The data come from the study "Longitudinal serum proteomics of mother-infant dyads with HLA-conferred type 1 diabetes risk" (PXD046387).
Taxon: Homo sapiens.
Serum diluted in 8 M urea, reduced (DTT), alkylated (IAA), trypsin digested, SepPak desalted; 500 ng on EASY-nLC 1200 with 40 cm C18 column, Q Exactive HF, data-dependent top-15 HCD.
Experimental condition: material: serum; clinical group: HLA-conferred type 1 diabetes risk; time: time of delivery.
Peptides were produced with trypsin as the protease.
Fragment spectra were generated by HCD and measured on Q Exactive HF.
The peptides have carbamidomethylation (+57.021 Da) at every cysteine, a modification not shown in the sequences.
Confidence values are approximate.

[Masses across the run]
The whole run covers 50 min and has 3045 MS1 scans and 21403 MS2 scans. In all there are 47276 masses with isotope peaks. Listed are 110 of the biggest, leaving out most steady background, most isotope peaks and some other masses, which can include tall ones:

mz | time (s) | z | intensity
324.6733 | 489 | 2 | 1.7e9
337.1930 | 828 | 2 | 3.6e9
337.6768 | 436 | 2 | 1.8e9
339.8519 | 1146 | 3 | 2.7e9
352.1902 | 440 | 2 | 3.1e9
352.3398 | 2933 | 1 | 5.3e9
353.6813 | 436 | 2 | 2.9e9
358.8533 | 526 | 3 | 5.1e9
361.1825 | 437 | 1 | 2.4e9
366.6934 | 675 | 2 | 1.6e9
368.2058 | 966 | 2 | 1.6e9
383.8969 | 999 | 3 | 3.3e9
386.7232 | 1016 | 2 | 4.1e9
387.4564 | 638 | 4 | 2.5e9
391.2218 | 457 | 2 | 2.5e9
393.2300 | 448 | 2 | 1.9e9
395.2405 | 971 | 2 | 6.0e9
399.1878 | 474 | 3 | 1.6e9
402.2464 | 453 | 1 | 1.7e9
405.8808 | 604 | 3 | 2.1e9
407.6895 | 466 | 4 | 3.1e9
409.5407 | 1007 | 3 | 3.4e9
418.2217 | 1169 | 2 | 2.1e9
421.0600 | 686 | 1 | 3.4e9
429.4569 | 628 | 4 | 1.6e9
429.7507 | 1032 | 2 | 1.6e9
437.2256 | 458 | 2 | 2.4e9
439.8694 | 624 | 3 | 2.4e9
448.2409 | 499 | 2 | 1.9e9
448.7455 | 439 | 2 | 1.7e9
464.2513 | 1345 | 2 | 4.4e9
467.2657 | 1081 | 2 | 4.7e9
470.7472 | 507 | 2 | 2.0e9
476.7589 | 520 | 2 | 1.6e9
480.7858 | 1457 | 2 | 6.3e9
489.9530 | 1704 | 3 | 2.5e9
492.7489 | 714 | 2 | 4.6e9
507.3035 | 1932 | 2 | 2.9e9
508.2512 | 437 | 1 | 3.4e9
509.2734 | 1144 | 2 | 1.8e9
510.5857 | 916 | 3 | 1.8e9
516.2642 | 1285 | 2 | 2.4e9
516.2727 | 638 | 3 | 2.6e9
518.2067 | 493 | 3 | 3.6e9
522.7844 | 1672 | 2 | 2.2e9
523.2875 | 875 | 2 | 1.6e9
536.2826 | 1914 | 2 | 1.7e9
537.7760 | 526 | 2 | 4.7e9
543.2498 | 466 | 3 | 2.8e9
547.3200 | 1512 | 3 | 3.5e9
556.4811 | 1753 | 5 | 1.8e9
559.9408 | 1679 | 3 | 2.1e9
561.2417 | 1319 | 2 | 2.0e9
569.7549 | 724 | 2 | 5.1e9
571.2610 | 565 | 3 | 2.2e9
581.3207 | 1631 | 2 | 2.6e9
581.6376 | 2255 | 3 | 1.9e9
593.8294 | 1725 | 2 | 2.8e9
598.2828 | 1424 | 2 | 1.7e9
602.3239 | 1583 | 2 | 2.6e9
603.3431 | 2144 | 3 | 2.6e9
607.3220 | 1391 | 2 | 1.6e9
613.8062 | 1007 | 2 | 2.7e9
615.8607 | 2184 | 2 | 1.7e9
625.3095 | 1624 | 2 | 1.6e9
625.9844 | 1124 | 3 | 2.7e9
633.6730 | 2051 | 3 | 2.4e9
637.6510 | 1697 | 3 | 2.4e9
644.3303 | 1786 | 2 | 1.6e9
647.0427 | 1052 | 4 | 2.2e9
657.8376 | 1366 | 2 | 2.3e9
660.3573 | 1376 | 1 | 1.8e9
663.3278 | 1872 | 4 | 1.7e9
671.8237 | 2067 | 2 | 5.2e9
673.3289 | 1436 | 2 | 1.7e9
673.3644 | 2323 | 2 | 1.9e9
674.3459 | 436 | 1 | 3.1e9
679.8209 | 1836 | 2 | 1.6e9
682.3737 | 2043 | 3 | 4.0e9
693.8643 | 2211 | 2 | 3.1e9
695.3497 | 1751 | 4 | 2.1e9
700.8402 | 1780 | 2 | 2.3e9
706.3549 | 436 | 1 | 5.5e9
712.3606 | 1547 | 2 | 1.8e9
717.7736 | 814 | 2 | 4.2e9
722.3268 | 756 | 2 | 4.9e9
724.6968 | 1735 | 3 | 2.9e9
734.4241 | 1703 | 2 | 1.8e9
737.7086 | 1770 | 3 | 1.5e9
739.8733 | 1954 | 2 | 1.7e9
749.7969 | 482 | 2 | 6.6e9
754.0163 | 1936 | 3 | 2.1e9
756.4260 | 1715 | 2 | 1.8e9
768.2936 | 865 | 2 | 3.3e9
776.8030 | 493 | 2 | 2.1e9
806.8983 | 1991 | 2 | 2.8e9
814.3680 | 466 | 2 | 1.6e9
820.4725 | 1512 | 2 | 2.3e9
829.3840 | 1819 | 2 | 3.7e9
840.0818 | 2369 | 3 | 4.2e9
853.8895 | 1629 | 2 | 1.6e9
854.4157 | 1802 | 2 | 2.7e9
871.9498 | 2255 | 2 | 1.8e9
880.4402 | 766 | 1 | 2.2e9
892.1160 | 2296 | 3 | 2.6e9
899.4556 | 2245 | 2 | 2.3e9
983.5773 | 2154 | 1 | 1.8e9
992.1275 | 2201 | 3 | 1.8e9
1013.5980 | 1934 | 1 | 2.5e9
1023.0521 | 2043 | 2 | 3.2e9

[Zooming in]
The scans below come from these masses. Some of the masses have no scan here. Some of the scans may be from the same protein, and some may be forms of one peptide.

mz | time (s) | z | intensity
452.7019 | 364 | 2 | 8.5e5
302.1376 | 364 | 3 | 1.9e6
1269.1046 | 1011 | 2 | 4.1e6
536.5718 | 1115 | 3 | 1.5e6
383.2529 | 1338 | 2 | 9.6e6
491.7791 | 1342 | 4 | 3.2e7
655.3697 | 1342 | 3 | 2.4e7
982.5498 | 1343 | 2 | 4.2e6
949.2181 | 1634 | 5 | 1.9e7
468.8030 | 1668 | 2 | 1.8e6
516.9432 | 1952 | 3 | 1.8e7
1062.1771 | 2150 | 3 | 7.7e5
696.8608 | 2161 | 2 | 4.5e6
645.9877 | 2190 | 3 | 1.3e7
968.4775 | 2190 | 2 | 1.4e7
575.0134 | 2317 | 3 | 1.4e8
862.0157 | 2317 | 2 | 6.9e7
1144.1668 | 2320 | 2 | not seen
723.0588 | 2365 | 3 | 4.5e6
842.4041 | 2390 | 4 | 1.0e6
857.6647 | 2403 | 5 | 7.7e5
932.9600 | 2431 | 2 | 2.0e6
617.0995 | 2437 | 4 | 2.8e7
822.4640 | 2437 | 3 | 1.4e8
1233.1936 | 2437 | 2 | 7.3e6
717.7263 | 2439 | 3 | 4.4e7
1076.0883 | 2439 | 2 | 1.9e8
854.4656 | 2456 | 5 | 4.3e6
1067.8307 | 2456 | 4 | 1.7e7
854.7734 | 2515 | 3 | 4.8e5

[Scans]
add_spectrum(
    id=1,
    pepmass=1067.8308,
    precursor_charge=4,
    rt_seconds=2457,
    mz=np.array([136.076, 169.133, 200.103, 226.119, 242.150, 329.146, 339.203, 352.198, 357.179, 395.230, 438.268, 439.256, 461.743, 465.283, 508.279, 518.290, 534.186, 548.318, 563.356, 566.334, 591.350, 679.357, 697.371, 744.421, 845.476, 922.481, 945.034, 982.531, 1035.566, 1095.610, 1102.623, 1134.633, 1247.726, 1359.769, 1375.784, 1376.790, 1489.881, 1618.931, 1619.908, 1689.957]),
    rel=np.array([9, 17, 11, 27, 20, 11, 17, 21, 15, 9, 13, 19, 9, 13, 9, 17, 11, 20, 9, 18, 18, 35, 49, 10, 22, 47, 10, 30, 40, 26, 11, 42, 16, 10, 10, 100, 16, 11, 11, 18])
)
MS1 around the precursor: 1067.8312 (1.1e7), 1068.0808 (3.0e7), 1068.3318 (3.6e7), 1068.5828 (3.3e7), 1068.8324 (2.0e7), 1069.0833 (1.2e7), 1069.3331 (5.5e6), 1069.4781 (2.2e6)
Proposed peptides:
1. TIHLTMPQLVLQGSYDLQDLLAQAELPAILHTELNLQK (90%)
Protein: Angiotensinogen (AGT, P01019)
Interpreted peaks:
m/z 744.421: y6
m/z 845.476: y7
m/z 982.531: y8
m/z 1095.610: y9
m/z 548.318: y9(2+)
m/z 1376.790: y12
m/z 1489.881: y13
m/z 1618.931: y14
m/z 1689.957: y15
m/z 945.034: y17(2+)
m/z 352.198: b3
m/z 465.283: b4
m/z 566.334: b5
m/z 697.371: b6
m/z 922.481: b8
m/z 461.743: b8(2+)
m/z 1035.566: b9
m/z 518.290: b9(2+)
m/z 1134.633: b10
m/z 1247.726: b11
m/z 1375.784: b12
m/z 1359.769: y12-NH3
m/z 679.357: b6-H2O
m/z 200.103: internal-AQ
m/z 226.119: internal-PQ
m/z 242.150: internal-QL
m/z 329.146: internal-QAE
m/z 339.203: internal-PQL
m/z 357.179: internal-DLQ
m/z 136.076: imm Y

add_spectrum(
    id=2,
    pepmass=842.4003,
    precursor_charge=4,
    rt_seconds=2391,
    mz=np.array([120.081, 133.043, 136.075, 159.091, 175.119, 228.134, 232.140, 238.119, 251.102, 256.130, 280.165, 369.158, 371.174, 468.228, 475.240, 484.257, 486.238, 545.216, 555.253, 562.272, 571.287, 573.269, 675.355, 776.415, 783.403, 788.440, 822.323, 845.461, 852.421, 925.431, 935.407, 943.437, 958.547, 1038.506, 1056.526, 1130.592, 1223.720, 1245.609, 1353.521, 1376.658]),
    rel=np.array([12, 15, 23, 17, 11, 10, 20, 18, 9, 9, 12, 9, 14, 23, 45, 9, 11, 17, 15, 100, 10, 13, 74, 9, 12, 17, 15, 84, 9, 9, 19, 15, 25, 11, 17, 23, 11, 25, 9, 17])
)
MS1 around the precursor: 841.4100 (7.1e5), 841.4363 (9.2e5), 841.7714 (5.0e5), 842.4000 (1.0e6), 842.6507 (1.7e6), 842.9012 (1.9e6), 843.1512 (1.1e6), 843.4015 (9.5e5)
Proposed peptides:
1. MGPTVSPICLPGTSSDYNLMDGDLGLISGWGR (99%)
Protein: Complement C1s subcomponent (C1S, P09871)
Interpreted peaks:
m/z 175.119: y1
m/z 232.140: y2
m/z 475.240: y4
m/z 562.272: y5
m/z 675.355: y6
m/z 788.440: y7
m/z 845.461: y8
m/z 958.547: y9
m/z 1130.592: y11
m/z 1245.609: y12
m/z 1376.658: y13
m/z 486.238: b5
m/z 573.269: b6
m/z 783.403: b8
m/z 943.437: b9
m/z 1056.526: b10
m/z 369.158: b4-H2O
m/z 468.228: b5-H2O
m/z 555.253: b6-H2O
m/z 925.431: b9-H2O
m/z 1038.506: b10-H2O
m/z 228.134: internal-NL
m/z 238.119: internal-GPT-H2O
m/z 256.130: internal-GPT
m/z 371.174: internal-PIC
m/z 484.257: internal-PICL
m/z 545.216: internal-PGTSSD
m/z 133.043: imm C(cam)
m/z 136.075: imm Y
m/z 159.091: imm W

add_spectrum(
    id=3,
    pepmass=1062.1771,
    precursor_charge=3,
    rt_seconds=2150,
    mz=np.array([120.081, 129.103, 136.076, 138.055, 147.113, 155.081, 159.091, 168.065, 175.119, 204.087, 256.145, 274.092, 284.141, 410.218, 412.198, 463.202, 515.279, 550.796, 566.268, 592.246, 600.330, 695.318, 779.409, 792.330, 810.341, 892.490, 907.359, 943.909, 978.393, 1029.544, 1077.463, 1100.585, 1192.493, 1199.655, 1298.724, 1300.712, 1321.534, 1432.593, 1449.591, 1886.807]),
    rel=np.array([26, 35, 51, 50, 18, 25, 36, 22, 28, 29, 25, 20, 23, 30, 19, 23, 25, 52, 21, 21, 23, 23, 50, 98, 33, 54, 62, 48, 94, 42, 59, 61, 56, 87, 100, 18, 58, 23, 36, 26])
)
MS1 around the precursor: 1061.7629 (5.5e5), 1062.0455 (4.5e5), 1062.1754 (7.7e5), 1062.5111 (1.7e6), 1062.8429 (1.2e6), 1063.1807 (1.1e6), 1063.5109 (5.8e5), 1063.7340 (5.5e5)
Proposed peptides:
1. GTELQHLLHAVVPGPWQEDVADAEECAGR (99%)
Protein: Hepatocyte growth factor-like protein (MST1, P26927) (or a close relative)
Interpreted peaks:
m/z 175.119: y1
m/z 592.246: y5
m/z 792.330: y7
m/z 907.359: y8
m/z 978.393: y9
m/z 1077.463: y10
m/z 1192.493: y11
m/z 1321.534: y12
m/z 1449.591: y13
m/z 1886.807: y17
m/z 943.909: y17(2+)
m/z 779.409: b7
m/z 892.490: b8
m/z 1029.544: b9
m/z 515.279: b9(2+)
m/z 1100.585: b10
m/z 550.796: b10(2+)
m/z 1199.655: b11
m/z 600.330: b11(2+)
m/z 1298.724: b12
m/z 155.081: internal-PG
m/z 256.145: internal-PW-CO
m/z 284.141: internal-PW
m/z 412.198: internal-PWQ
m/z 566.268: internal-PGPWQ
m/z 695.318: internal-PGPWQE
m/z 159.091: imm W

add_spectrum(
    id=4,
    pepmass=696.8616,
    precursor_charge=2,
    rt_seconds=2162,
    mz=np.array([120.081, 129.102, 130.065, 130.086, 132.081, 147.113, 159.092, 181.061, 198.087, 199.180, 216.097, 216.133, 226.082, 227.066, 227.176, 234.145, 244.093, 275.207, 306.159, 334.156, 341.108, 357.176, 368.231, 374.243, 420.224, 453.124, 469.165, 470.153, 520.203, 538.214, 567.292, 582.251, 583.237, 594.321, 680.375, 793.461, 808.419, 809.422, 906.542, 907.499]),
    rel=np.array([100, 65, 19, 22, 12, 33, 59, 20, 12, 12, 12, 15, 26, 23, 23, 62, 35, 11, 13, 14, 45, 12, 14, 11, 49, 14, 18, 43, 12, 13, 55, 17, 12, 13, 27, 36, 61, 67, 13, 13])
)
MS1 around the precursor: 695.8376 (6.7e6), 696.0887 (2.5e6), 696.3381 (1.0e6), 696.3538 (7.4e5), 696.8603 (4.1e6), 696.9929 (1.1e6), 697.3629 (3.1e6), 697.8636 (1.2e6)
Proposed peptides:
1. QDNEILIFWSK (99%)
Protein: C-reactive protein (CRP, P02741)
Interpreted peaks:
m/z 147.113: y1
m/z 234.145: y2
m/z 420.224: y3
m/z 567.292: y4
m/z 680.375: y5
m/z 793.461: y6
m/z 906.542: y7
m/z 244.093: b2
m/z 129.102: y1-H2O
m/z 130.086: y1-NH3
m/z 216.133: y2-H2O
m/z 226.082: b2-H2O
m/z 227.066: b2-NH3
m/z 341.108: b3-NH3
m/z 469.165: b4-H2O
m/z 470.153: b4-NH3
m/z 582.251: b5-H2O
m/z 583.237: b5-NH3
m/z 808.419: b7-H2O
m/z 216.097: a2
m/z 199.180: internal-IL-CO
m/z 227.176: internal-IL
m/z 306.159: internal-FW-CO
m/z 334.156: internal-FW
m/z 357.176: internal-NEI
m/z 374.243: internal-LIF
m/z 120.081: imm F
m/z 159.092: imm W

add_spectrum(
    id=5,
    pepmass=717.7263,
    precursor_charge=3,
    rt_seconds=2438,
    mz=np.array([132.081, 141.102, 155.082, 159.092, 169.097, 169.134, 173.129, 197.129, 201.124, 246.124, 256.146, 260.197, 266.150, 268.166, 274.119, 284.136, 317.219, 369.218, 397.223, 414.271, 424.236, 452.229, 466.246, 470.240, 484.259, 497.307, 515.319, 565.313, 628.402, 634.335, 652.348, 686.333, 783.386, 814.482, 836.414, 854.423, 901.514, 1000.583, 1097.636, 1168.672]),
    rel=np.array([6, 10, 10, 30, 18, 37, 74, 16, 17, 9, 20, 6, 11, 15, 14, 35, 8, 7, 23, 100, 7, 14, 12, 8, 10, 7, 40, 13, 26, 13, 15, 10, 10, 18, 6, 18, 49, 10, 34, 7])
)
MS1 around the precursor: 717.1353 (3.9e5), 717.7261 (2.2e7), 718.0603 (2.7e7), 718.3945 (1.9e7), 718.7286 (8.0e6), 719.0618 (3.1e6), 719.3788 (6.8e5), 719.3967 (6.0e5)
Proposed peptides:
1. SLPAPWLSMAPVSWITPGLK (99%)
Protein: Alpha-1B-glycoprotein (A1BG, P04217)
Interpreted peaks:
m/z 260.197: y2
m/z 317.219: y3
m/z 414.271: y4
m/z 515.319: y5
m/z 628.402: y6
m/z 814.482: y7
m/z 901.514: y8
m/z 1000.583: y9
m/z 1097.636: y10
m/z 1168.672: y11
m/z 201.124: b2
m/z 652.348: b6
m/z 497.307: y5-H2O
m/z 634.335: b6-H2O
m/z 173.129: a2
m/z 141.102: internal-PA-CO
m/z 155.082: internal-PG
m/z 169.097: internal-PA
m/z 169.134: internal-PV-CO
m/z 197.129: internal-PV
m/z 246.124: internal-SW-CO
m/z 266.150: internal-PAP
m/z 268.166: internal-APV
m/z 274.119: internal-SW
m/z 397.223: internal-PWL
m/z 452.229: internal-PAPW
m/z 470.240: internal-PVSW
m/z 484.259: internal-PWLS
m/z 565.313: internal-PAPWL
m/z 686.333: internal-PWLSMA
m/z 159.092: imm W

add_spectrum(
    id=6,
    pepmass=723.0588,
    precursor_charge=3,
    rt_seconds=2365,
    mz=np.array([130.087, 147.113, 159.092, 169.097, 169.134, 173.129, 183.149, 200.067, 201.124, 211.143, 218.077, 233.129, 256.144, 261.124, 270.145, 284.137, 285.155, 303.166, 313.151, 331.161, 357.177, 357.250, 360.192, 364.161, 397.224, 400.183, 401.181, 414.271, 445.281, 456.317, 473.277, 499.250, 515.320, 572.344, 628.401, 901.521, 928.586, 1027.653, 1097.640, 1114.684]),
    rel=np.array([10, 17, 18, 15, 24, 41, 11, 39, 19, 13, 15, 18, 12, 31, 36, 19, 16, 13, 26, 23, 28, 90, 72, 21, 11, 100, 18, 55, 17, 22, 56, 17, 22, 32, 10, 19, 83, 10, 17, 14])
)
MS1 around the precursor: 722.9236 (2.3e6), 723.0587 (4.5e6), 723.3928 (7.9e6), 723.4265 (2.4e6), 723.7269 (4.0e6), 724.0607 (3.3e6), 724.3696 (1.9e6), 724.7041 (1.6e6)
Compared with scan 5, the neutral mass is about 16.00 Da heavier. Shared peaks include that scan's b2, y4, y5, y6, y8 and y10.
Proposed peptides:
1. SLPAPWLSM[Oxidation]APVSWITPGLK (90%)
Protein: Alpha-1B-glycoprotein (A1BG, P04217)
Interpreted peaks:
m/z 147.113: y1
m/z 414.271: y4
m/z 515.320: y5
m/z 628.401: y6
m/z 901.521: y8
m/z 1097.640: y10
m/z 201.124: b2
m/z 130.087: y1-NH3
m/z 173.129: a2
m/z 397.224: internal-PWL
m/z 159.092: imm W

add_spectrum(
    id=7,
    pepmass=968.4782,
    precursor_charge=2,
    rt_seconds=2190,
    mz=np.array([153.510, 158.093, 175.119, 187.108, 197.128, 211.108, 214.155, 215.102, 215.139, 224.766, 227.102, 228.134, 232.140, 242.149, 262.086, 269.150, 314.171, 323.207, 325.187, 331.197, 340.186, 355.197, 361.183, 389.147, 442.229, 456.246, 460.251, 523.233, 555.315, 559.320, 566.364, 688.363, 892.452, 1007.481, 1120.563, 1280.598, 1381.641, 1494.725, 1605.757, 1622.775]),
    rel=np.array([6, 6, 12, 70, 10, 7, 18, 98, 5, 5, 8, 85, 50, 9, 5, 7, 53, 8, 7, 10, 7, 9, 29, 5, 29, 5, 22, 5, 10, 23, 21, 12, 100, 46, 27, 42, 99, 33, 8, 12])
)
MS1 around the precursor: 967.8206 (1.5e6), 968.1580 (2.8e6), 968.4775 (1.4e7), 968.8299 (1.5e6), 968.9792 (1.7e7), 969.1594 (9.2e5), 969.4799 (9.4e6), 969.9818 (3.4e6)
Proposed peptides:
1. DVVQITCLDGFEVVEGR (99%)
Protein: Complement C1s subcomponent (C1S, P09871)
Interpreted peaks:
m/z 175.119: y1
m/z 232.140: y2
m/z 361.183: y3
m/z 460.251: y4
m/z 559.320: y5
m/z 688.363: y6
m/z 892.452: y8
m/z 1007.481: y9
m/z 1120.563: y10
m/z 1280.598: y11
m/z 1381.641: y12
m/z 1494.725: y13
m/z 1622.775: y14
m/z 215.102: b2
m/z 314.171: b3
m/z 442.229: b4
m/z 555.315: b5
m/z 158.093: y1-NH3
m/z 1605.757: y14-NH3
m/z 187.108: a2
m/z 197.128: internal-IT-H2O
m/z 214.155: internal-QI-CO
m/z 215.139: internal-IT
m/z 228.134: internal-VQ
m/z 242.149: internal-QI
m/z 262.086: internal-TC
m/z 389.147: internal-CLD

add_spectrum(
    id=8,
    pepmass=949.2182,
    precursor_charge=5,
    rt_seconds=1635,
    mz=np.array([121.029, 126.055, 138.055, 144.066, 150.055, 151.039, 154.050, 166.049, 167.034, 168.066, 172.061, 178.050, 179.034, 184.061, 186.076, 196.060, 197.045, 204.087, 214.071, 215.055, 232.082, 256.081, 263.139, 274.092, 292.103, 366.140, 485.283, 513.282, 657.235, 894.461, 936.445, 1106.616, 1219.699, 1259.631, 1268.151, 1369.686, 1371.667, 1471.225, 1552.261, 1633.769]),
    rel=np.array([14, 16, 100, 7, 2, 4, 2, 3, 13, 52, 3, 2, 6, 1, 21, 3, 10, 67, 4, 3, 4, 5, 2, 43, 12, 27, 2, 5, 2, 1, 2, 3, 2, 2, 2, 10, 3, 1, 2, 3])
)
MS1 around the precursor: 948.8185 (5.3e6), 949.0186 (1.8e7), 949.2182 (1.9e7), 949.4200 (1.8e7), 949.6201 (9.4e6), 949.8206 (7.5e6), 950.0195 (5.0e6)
Proposed peptides:
1. VYIHPFHLVIHN[Glycan:HexNAc4Hex5NeuAc2]ESTCEQLAK via the M+2 peak (90%)
Protein: Angiotensinogen (AGT, P01019)
Interpreted peaks:
m/z 936.445: y8
m/z 263.139: b2
m/z 513.282: b4
m/z 894.461: b7
m/z 1106.616: b9
m/z 1219.699: b10
m/z 138.055: HexNAc fragment
m/z 144.066: HexNAc fragment
m/z 168.066: HexNAc-2H2O
m/z 186.076: HexNAc-H2O
m/z 204.087: HexNAc
m/z 274.092: NeuAc-H2O
m/z 292.103: NeuAc
m/z 366.140: HexHexNAc
m/z 657.235: HexHexNAcNeuAc
m/z 1268.151: Y0(2+)
m/z 1369.686: Y1(2+)
m/z 1471.225: Y2(2+)
m/z 1552.261: Y3(2+)

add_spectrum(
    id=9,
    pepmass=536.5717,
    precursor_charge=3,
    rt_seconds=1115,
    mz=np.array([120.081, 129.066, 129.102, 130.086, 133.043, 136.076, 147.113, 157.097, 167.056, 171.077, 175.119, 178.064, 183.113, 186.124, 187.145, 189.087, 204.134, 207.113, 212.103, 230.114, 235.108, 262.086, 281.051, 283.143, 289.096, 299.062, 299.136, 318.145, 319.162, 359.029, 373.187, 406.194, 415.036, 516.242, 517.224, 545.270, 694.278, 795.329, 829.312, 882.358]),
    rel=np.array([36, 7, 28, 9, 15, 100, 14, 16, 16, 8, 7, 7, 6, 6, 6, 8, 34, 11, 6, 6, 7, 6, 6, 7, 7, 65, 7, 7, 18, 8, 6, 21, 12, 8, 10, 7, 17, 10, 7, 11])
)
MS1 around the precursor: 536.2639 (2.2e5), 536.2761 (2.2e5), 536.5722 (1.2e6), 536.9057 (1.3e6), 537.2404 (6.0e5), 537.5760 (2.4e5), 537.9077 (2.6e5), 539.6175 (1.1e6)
Proposed peptides:
1. VGATSFYSTCQSN[Deamidated]GK (99%)
Protein: Complement C1s subcomponent (C1S, P09871)
Interpreted peaks:
m/z 147.113: y1
m/z 204.134: y2
m/z 319.162: y3
m/z 406.194: y4
m/z 694.278: y6
m/z 795.329: y7
m/z 882.358: y8
m/z 157.097: b2
m/z 130.086: y1-NH3
m/z 186.124: y2-H2O
m/z 516.242: y5-H2O
m/z 517.224: y5-NH3
m/z 545.270: b6-H2O
m/z 129.102: a2
m/z 129.066: internal-GA
m/z 171.077: internal-TS-H2O
m/z 189.087: internal-TS
m/z 207.113: internal-SF-CO
m/z 212.103: internal-GAT-H2O
m/z 230.114: internal-GAT
m/z 235.108: internal-SF
m/z 262.086: internal-TC
m/z 289.096: internal-CQ
m/z 120.081: imm F
m/z 133.043: imm C(cam)
m/z 136.076: imm Y

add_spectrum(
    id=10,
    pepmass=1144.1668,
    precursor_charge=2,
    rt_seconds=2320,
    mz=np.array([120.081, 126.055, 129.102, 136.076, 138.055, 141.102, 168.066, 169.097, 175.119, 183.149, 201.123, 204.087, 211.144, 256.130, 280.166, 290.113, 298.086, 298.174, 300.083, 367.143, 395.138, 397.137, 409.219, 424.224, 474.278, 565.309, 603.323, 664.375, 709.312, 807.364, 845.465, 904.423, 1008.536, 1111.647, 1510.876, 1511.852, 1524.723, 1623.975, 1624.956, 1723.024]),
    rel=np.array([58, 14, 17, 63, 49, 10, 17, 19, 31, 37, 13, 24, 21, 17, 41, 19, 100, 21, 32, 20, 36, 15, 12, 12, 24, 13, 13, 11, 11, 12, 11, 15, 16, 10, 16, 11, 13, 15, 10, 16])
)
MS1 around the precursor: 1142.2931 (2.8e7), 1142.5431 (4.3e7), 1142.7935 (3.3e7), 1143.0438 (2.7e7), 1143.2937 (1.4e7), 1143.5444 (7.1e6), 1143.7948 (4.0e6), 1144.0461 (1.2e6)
Proposed peptides:
1. LDAHKVLSALQAVQGLLVAQGR (60%)
Protein: Angiotensinogen (AGT, P01019), if the peptide is right
Interpreted peaks:
m/z 175.119: y1
m/z 1111.647: y11
m/z 1510.876: y15
m/z 1623.975: y16
m/z 1723.024: y17
m/z 565.309: b5
m/z 664.375: b6
m/z 201.123: a2

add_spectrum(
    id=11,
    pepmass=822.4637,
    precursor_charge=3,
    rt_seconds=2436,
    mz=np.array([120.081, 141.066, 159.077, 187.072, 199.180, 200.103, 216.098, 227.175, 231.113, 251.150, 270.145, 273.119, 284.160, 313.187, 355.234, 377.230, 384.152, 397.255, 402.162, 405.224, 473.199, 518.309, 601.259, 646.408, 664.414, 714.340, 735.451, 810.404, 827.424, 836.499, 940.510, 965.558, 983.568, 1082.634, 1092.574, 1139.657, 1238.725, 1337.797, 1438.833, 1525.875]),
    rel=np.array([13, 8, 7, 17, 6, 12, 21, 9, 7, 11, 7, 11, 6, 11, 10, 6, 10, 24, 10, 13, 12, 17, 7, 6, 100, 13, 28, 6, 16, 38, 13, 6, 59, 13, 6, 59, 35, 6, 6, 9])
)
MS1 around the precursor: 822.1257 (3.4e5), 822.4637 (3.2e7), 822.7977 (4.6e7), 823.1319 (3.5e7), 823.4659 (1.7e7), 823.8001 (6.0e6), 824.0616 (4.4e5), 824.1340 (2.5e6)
Proposed peptides:
1. ADSQAQLLLSTVVGVFTAPGLHLK (99%)
Protein: Angiotensinogen (AGT, P01019)
Interpreted peaks:
m/z 397.255: y3
m/z 664.414: y6
m/z 735.451: y7
m/z 836.499: y8
m/z 983.568: y9
m/z 1082.634: y10
m/z 1139.657: y11
m/z 1238.725: y12
m/z 1337.797: y13
m/z 1438.833: y14
m/z 1525.875: y15
m/z 187.072: b2
m/z 402.162: b4
m/z 473.199: b5
m/z 601.259: b6
m/z 714.340: b7
m/z 827.424: b8
m/z 940.510: b9
m/z 965.558: y9-H2O
m/z 384.152: b4-H2O
m/z 810.404: b8-NH3
m/z 159.077: a2
m/z 199.180: internal-LL-CO
m/z 200.103: internal-QA
m/z 216.098: internal-SQ
m/z 227.175: internal-LL
m/z 251.150: internal-LH
m/z 270.145: internal-TAP
m/z 313.187: internal-AQL
m/z 355.234: internal-QLL
m/z 405.224: internal-PGLH
m/z 518.309: internal-PGLHL
m/z 120.081: imm F

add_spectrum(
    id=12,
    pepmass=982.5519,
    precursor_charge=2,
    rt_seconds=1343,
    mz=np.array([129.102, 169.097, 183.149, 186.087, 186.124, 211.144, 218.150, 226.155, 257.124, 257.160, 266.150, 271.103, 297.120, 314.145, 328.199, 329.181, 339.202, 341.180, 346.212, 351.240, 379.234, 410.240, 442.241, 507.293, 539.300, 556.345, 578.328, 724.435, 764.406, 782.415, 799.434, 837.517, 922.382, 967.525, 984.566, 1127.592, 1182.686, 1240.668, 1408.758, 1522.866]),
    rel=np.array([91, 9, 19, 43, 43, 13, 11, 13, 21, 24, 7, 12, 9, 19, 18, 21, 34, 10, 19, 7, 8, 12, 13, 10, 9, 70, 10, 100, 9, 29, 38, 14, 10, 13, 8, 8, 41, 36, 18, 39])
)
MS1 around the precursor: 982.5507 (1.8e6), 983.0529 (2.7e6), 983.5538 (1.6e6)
Proposed peptides:
1. ANAGKPKDPTFIPAPIQAK (99%)
Protein: Angiotensinogen (AGT, P01019)
Interpreted peaks:
m/z 218.150: y2
m/z 346.212: y3
m/z 556.345: y5
m/z 724.435: y7
m/z 837.517: y8
m/z 1182.686: y11
m/z 1522.866: y14
m/z 186.087: b2
m/z 257.124: b3
m/z 314.145: b4
m/z 442.241: b5
m/z 782.415: b8
m/z 1127.592: b11
m/z 1240.668: b12
m/z 1408.758: b14
m/z 129.102: y1-H2O
m/z 328.199: y3-H2O
m/z 329.181: y3-NH3
m/z 297.120: b4-NH3
m/z 764.406: b8-H2O
m/z 169.097: internal-PA
m/z 183.149: internal-IP-CO
m/z 186.124: internal-GK
m/z 211.144: internal-IP
m/z 226.155: internal-KP
m/z 257.160: internal-AGK
m/z 266.150: internal-PAP
m/z 339.202: internal-PIQ
m/z 341.180: internal-PKD
m/z 379.234: internal-IPAP
m/z 410.240: internal-APIQ
m/z 507.293: internal-PAPIQ
m/z 578.328: internal-PAPIQA

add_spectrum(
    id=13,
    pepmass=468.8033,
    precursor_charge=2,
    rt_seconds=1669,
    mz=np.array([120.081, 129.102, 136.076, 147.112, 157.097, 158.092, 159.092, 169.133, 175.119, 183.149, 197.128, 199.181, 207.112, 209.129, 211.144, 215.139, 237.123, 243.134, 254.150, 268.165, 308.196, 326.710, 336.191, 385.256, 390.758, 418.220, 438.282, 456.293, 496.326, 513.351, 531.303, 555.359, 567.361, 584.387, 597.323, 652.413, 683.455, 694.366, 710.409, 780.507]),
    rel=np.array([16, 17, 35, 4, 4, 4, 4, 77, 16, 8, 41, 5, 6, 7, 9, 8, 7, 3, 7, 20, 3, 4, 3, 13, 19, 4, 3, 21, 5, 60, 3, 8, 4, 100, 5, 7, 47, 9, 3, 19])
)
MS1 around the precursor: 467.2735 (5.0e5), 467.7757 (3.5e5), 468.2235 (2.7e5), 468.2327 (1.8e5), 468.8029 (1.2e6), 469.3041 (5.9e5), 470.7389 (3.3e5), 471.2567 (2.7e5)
Proposed peptides:
1. [Carbamyl]-LPVAPLRK (80%)
Protein: Complement C1s subcomponent (C1S, P09871), if the peptide is right
Interpreted peaks:
m/z 147.112: y1
m/z 513.351: y4
m/z 584.387: y5
m/z 683.455: y6
m/z 780.507: y7
m/z 390.758: y7(2+)
m/z 157.097: b1
m/z 254.150: b2
m/z 496.326: y4-NH3
m/z 567.361: y5-NH3
m/z 129.102: a1
m/z 169.133: internal-PV-CO
m/z 183.149: internal-PL-CO
m/z 197.128: internal-PV
m/z 211.144: internal-PL
m/z 268.165: internal-PVA
m/z 438.282: internal-APLR

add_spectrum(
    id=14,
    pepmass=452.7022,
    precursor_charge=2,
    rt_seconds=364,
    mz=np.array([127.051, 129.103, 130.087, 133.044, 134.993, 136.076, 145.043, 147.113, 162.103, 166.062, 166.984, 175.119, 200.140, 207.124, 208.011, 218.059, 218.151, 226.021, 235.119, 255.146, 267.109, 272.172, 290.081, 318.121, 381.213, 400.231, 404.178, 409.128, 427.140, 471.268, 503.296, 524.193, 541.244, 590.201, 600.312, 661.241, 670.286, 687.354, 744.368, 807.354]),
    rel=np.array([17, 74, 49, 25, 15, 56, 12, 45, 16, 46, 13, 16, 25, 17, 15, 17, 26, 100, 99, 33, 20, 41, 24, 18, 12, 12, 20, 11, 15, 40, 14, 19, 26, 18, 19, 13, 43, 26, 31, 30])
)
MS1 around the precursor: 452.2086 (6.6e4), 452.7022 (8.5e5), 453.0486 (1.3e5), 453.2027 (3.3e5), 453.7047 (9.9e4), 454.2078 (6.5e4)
Proposed peptides:
1. CGSEAQPR (99%)
Protein: Hepatocyte growth factor-like protein (MST1, P26927) (or a close relative)
Interpreted peaks:
m/z 175.119: y1
m/z 272.172: y2
m/z 400.231: y3
m/z 471.268: y4
m/z 600.312: y5
m/z 687.354: y6
m/z 744.368: y7
m/z 218.059: b2
m/z 255.146: y2-NH3
m/z 133.044: a1

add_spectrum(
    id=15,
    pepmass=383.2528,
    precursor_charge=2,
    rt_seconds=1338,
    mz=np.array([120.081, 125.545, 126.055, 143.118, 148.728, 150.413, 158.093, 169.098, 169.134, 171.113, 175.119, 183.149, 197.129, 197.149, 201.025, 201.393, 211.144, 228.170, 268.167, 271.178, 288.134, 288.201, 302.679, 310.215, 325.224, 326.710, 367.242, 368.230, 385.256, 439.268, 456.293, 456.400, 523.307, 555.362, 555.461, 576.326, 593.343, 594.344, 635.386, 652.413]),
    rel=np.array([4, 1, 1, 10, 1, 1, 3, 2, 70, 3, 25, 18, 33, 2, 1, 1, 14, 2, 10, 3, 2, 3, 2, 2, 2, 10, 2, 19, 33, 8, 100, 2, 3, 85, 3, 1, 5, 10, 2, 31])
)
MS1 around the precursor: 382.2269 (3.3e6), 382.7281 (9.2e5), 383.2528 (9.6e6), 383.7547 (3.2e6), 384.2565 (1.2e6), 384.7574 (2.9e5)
Proposed peptides:
1. LPVAPLR (99%)
Protein: Complement C1s subcomponent (C1S, P09871)
Interpreted peaks:
m/z 175.119: y1
m/z 288.201: y2
m/z 385.256: y3
m/z 456.293: y4
m/z 555.362: y5
m/z 652.413: y6
m/z 326.710: y6(2+)
m/z 211.144: b2
m/z 310.215: b3
m/z 158.093: y1-NH3
m/z 271.178: y2-NH3
m/z 368.230: y3-NH3
m/z 439.268: y4-NH3
m/z 635.386: y6-NH3
m/z 183.149: a2
m/z 143.118: internal-VA-CO
m/z 169.098: internal-AP
m/z 169.134: internal-PV-CO
m/z 171.113: internal-VA
m/z 197.129: internal-PV
m/z 268.167: internal-PVA

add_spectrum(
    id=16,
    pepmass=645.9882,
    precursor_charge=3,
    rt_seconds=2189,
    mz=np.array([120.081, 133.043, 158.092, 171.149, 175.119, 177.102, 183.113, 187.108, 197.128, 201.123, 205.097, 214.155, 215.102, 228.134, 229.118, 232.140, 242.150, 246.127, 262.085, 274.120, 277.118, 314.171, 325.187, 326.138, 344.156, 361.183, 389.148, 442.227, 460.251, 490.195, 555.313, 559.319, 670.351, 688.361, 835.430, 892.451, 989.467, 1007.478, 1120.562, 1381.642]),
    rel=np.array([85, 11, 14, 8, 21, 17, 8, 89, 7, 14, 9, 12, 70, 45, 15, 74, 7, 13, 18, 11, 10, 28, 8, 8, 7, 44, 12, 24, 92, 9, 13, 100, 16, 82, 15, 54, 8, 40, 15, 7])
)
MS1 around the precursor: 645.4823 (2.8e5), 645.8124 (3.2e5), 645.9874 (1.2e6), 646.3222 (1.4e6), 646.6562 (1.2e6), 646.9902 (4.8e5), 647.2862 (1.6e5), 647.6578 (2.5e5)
Same neutral mass as scan 7, in a different charge state and at about the same time. Recurring here: scan 7's y3, y4, y5, y6, y8, y9, y10 and y12.
Proposed peptides:
1. DVVQITCLDGFEVVEGR (99%)
Protein: Complement C1s subcomponent (C1S, P09871)
Interpreted peaks:
m/z 175.119: y1
m/z 232.140: y2
m/z 361.183: y3
m/z 460.251: y4
m/z 559.319: y5
m/z 688.361: y6
m/z 835.430: y7
m/z 892.451: y8
m/z 1007.478: y9
m/z 1120.562: y10
m/z 1381.642: y12
m/z 215.102: b2
m/z 314.171: b3
m/z 442.227: b4
m/z 555.313: b5
m/z 158.092: y1-NH3
m/z 344.156: y3-NH3
m/z 670.351: y6-H2O
m/z 989.467: y9-H2O
m/z 187.108: a2
m/z 177.102: internal-GF-CO
m/z 201.123: internal-LD-CO
m/z 205.097: internal-GF
m/z 214.155: internal-QI-CO
m/z 228.134: internal-VQ
m/z 229.118: internal-LD
m/z 242.150: internal-QI
m/z 246.127: internal-CL-CO
m/z 262.085: internal-TC
m/z 274.120: internal-CL
m/z 277.118: internal-FE
m/z 389.148: internal-CLD
m/z 490.195: internal-TCLD
m/z 120.081: imm F
m/z 133.043: imm C(cam)

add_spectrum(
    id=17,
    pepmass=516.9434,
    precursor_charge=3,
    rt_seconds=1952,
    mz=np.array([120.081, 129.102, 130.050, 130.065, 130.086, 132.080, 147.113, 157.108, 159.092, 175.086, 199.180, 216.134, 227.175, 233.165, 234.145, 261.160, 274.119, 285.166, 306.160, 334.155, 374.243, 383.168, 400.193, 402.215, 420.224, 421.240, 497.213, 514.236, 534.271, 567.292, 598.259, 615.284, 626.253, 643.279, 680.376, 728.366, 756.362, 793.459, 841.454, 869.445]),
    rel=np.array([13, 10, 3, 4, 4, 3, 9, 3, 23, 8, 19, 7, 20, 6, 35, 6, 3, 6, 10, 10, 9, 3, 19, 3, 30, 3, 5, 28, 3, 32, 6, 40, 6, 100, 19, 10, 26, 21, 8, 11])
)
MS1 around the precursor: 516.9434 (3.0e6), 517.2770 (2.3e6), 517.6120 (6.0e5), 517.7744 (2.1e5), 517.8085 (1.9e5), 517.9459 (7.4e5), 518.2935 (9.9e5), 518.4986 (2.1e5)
Against scan 4, this peptide measures about 156.10 Da heavier. The peaks in common include scan 4's y1, y2, y3, y4, y5 and y6. Shifted by that mass: scan 4's b2 to 400.193 (b3 here).
Proposed peptides:
1. RQDNEILIFWSK (99%)
Protein: C-reactive protein (CRP, P02741)
Interpreted peaks:
m/z 147.113: y1
m/z 234.145: y2
m/z 420.224: y3
m/z 567.292: y4
m/z 680.376: y5
m/z 793.459: y6
m/z 285.166: b2
m/z 400.193: b3
m/z 514.236: b4
m/z 643.279: b5
m/z 756.362: b6
m/z 869.445: b7
m/z 129.102: y1-H2O
m/z 130.086: y1-NH3
m/z 216.134: y2-H2O
m/z 402.215: y3-H2O
m/z 383.168: b3-NH3
m/z 497.213: b4-NH3
m/z 626.253: b5-NH3
m/z 615.284: a5
m/z 728.366: a6
m/z 841.454: a7
m/z 199.180: internal-IL-CO
m/z 227.175: internal-IL
m/z 233.165: internal-IF-CO
m/z 261.160: internal-IF
m/z 274.119: internal-WS
m/z 306.160: internal-FW-CO
m/z 334.155: internal-FW
m/z 374.243: internal-LIF
m/z 534.271: internal-IFWS
m/z 120.081: imm F
m/z 159.092: imm W

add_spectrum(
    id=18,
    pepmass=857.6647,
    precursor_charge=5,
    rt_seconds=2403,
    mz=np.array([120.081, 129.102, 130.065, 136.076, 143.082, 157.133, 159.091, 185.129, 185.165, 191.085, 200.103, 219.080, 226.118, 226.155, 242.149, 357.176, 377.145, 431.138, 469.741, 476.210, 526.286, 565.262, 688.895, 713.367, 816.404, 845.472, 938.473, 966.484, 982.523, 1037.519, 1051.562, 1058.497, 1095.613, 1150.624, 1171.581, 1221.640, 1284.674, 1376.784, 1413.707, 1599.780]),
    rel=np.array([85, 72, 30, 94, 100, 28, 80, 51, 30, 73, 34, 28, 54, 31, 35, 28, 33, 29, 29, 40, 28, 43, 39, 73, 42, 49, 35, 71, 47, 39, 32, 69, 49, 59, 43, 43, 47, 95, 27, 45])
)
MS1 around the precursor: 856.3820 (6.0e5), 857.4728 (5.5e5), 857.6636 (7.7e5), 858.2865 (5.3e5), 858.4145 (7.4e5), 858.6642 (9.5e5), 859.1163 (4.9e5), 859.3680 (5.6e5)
Compared with scan 1, this peptide measures about 15.99 Da heavier. Recurring here: scan 1's y7, y8, y9 and y12. Shifted by that mass, divided by the ion's charge: that scan's b6 to 713.367, b8 to 938.473, b8(2+) to 469.741, b9 to 1051.562, b9(2+) to 526.286.
Proposed peptides:
1. TIHLTM[Oxidation]PQLVLQGSYDLQDLLAQAELPAILHTELNLQK (60%)
Protein: Angiotensinogen (AGT, P01019), if the peptide is right
Interpreted peaks:
m/z 845.472: y7
m/z 982.523: y8
m/z 1095.613: y9
m/z 1376.784: y12
m/z 688.895: y12(2+)
m/z 713.367: b6
m/z 938.473: b8
m/z 469.741: b8(2+)
m/z 1051.562: b9
m/z 526.286: b9(2+)
m/z 1150.624: b10
m/z 129.102: y1-H2O
m/z 357.176: internal-DLQ
m/z 136.076: imm Y

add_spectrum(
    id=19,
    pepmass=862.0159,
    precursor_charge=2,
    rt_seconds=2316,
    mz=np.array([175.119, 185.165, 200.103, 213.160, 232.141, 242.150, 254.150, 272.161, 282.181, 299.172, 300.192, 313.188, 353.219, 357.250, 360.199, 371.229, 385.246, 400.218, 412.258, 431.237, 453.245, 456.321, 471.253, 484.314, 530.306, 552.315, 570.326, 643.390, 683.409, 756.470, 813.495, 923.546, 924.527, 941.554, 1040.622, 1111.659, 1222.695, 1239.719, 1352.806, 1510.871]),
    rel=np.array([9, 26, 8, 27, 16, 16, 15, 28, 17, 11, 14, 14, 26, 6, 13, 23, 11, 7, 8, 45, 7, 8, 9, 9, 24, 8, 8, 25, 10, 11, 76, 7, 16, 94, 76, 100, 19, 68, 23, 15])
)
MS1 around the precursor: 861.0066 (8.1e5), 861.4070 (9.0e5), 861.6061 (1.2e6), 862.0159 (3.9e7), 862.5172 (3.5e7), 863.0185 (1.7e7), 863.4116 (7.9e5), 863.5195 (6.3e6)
Proposed peptides:
1. VLSALQAVQGLLVAQGR (99%)
Protein: Angiotensinogen (AGT, P01019)
Interpreted peaks:
m/z 175.119: y1
m/z 232.141: y2
m/z 360.199: y3
m/z 431.237: y4
m/z 530.306: y5
m/z 643.390: y6
m/z 756.470: y7
m/z 813.495: y8
m/z 941.554: y9
m/z 1040.622: y10
m/z 1111.659: y11
m/z 1239.719: y12
m/z 1352.806: y13
m/z 1510.871: y15
m/z 213.160: b2
m/z 300.192: b3
m/z 371.229: b4
m/z 484.314: b5
m/z 683.409: b7
m/z 924.527: y9-NH3
m/z 1222.695: y12-NH3
m/z 282.181: b3-H2O
m/z 353.219: b4-H2O
m/z 185.165: a2
m/z 456.321: a5
m/z 200.103: internal-QA
m/z 242.150: internal-LQ
m/z 254.150: internal-LSA-H2O
m/z 272.161: internal-LSA
m/z 299.172: internal-QAV
m/z 313.188: internal-ALQ
m/z 385.246: internal-LSAL
m/z 400.218: internal-SALQ
m/z 412.258: internal-LQAV

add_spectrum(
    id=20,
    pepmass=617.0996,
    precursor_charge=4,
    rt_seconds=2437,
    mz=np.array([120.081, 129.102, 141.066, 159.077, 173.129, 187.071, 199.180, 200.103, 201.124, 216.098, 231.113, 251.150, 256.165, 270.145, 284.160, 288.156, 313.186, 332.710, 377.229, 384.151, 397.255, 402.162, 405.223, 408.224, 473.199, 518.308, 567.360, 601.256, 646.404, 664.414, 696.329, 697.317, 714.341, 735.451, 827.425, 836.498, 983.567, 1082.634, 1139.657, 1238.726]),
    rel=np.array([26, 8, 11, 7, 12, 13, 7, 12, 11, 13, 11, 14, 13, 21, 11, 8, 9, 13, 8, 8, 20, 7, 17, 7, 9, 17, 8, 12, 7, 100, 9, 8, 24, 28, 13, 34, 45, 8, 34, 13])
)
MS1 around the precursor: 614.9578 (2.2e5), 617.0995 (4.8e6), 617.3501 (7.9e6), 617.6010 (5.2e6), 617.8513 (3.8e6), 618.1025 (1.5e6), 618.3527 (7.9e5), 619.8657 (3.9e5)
The same neutral mass as scan 11, in a different charge state and at about the same time. Recurring here: that scan's y3, y6, y7, y8, y9, y10, y11 and y12.
Proposed peptides:
1. ADSQAQLLLSTVVGVFTAPGLHLK (99%)
Protein: Angiotensinogen (AGT, P01019)
Interpreted peaks:
m/z 397.255: y3
m/z 567.360: y5
m/z 664.414: y6
m/z 332.710: y6(2+)
m/z 735.451: y7
m/z 836.498: y8
m/z 983.567: y9
m/z 1082.634: y10
m/z 1139.657: y11
m/z 1238.726: y12
m/z 187.071: b2
m/z 402.162: b4
m/z 473.199: b5
m/z 601.256: b6
m/z 714.341: b7
m/z 827.425: b8
m/z 129.102: y1-H2O
m/z 384.151: b4-H2O
m/z 696.329: b7-H2O
m/z 697.317: b7-NH3
m/z 159.077: a2
m/z 173.129: internal-LS-CO
m/z 200.103: internal-QA
m/z 201.124: internal-LS
m/z 216.098: internal-SQ
m/z 251.150: internal-LH
m/z 256.165: internal-VVG
m/z 270.145: internal-TAP
m/z 288.156: internal-STV
m/z 313.186: internal-AQL
m/z 405.223: internal-PGLH
m/z 518.308: internal-PGLHL
m/z 120.081: imm F

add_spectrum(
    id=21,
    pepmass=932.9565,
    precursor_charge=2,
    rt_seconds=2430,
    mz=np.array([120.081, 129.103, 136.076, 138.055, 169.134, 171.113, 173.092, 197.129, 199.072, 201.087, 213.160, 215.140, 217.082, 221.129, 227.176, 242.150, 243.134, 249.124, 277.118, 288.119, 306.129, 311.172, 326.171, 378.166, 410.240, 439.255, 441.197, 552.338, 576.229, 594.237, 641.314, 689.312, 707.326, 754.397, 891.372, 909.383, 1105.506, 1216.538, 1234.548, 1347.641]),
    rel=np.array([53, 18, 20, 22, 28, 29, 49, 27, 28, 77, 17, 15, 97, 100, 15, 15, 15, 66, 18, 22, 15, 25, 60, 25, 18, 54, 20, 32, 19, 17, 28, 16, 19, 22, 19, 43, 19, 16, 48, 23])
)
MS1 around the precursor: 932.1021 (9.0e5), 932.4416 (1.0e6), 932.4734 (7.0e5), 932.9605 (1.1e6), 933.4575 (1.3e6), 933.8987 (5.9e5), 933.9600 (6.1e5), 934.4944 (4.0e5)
Proposed peptides:
1. TFESELSDPVELLVAES (99%)
Protein: Alpha-1B-glycoprotein (A1BG, P04217)
Interpreted peaks:
m/z 306.129: y3
m/z 249.124: b2
m/z 378.166: b3
m/z 594.237: b5
m/z 707.326: b6
m/z 909.383: b8
m/z 1105.506: b10
m/z 1234.548: b11
m/z 1347.641: b12
m/z 217.082: y2-H2O
m/z 288.119: y3-H2O
m/z 576.229: b5-H2O
m/z 689.312: b6-H2O
m/z 891.372: b8-H2O
m/z 1216.538: b11-H2O
m/z 221.129: a2
m/z 169.134: internal-PV-CO
m/z 171.113: internal-VA
m/z 173.092: internal-AE-CO
m/z 197.129: internal-PV
m/z 201.087: internal-AE
m/z 213.160: internal-LV
m/z 215.140: internal-EL-CO
m/z 227.176: internal-LL
m/z 243.134: internal-EL
m/z 277.118: internal-FE
m/z 326.171: internal-PVE
m/z 439.255: internal-PVEL
m/z 441.197: internal-DPVE
m/z 552.338: internal-PVELL
m/z 120.081: imm F

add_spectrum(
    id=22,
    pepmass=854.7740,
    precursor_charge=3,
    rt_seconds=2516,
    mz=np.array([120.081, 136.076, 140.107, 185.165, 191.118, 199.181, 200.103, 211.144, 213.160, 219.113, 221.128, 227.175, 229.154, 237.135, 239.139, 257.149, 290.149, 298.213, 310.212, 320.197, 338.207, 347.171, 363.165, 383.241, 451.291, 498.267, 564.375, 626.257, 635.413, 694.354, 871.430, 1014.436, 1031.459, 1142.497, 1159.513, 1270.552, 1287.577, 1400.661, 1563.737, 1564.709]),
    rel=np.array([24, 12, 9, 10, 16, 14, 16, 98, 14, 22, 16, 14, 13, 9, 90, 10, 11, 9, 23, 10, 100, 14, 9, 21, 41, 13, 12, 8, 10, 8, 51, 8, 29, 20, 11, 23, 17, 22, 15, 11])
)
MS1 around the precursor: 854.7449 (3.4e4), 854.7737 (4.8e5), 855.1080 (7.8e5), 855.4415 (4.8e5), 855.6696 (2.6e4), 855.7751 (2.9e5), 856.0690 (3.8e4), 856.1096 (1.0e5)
Proposed peptides:
1. QQLKVLSSELNM[Oxidation]YEVQSKEYK via the M+2 peak (25%)
Protein: Cilia- and flagella-associated protein 58 (CFAP58, Q5T655), if the peptide is right
Interpreted peaks:
m/z 694.354: b12(2+)
m/z 136.076: imm Y

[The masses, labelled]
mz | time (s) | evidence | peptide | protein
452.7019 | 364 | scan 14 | CGSEAQPR | MST1 (or a close relative)
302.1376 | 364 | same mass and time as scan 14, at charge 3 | CGSEAQPR | MST1 (or a close relative)
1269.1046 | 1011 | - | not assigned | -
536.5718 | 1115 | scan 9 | VGATSFYSTCQSN[Deamidated]GK | C1S
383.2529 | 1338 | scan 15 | LPVAPLR | C1S
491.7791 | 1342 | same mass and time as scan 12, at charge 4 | ANAGKPKDPTFIPAPIQAK | AGT
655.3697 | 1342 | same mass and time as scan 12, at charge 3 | ANAGKPKDPTFIPAPIQAK | AGT
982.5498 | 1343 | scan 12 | ANAGKPKDPTFIPAPIQAK | AGT
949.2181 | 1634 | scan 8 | VYIHPFHLVIHN[Glycan:HexNAc4Hex5NeuAc2]ESTCEQLAK via the M+2 peak | AGT
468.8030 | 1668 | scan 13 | [Carbamyl]-LPVAPLRK (uncertain) | C1S, if the peptide is right
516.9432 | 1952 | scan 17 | RQDNEILIFWSK | CRP
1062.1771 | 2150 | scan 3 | GTELQHLLHAVVPGPWQEDVADAEECAGR | MST1 (or a close relative)
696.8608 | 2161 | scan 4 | QDNEILIFWSK | CRP
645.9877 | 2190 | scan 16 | DVVQITCLDGFEVVEGR | C1S
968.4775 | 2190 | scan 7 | DVVQITCLDGFEVVEGR | C1S
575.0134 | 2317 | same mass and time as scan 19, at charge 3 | VLSALQAVQGLLVAQGR | AGT
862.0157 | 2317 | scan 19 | VLSALQAVQGLLVAQGR | AGT
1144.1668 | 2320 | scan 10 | LDAHKVLSALQAVQGLLVAQGR (uncertain) | AGT, if the peptide is right
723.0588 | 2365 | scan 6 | SLPAPWLSM[Oxidation]APVSWITPGLK | A1BG
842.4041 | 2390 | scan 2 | MGPTVSPICLPGTSSDYNLMDGDLGLISGWGR | C1S
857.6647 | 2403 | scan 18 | TIHLTM[Oxidation]PQLVLQGSYDLQDLLAQAELPAILHTELNLQK (uncertain) | AGT, if the peptide is right
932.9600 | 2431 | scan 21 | TFESELSDPVELLVAES | A1BG
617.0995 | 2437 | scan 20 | ADSQAQLLLSTVVGVFTAPGLHLK | AGT
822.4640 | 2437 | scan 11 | ADSQAQLLLSTVVGVFTAPGLHLK | AGT
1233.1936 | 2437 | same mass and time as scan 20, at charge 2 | ADSQAQLLLSTVVGVFTAPGLHLK | AGT
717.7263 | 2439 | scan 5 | SLPAPWLSMAPVSWITPGLK | A1BG
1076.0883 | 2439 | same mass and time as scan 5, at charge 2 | SLPAPWLSMAPVSWITPGLK | A1BG
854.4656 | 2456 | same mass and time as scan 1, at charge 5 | TIHLTMPQLVLQGSYDLQDLLAQAELPAILHTELNLQK | AGT
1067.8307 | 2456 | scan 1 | TIHLTMPQLVLQGSYDLQDLLAQAELPAILHTELNLQK | AGT
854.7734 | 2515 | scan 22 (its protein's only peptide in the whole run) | QQLKVLSSELNM[Oxidation]YEVQSKEYK via the M+2 peak (only a guess) | CFAP58, if the peptide is right (rests on one peptide)

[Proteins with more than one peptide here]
- Scans 1, 8, 11, 12, 19 and 20: 5 peptides of Angiotensinogen (AGT, P01019). These scans cover residues 27-66, 171-211 and 367-404 of its 476 residues. Scans 10 and 18 may belong here too.
- Scans 2, 7, 9, 15 and 16: 4 peptides of Complement C1s subcomponent (C1S, P09871). These scans cover residues 315-346, 541-572 and 587-593 of its 688 residues. Scan 13 may belong here too.
- Scans 3 and 14: 2 peptides of Hepatocyte growth factor-like protein (MST1, P26927). These scans cover residues 31-59 and 268-275 of its 711 residues. Each could also come from a close relative.
- Scans 4 and 17: 2 peptides of C-reactive protein (CRP, P02741). These scans cover residues 76-87 of its 224 residues.
- Scans 5, 6 and 21: 2 peptides of Alpha-1B-glycoprotein (A1BG, P04217). These scans cover residues 115-134 and 479-495 of its 495 residues.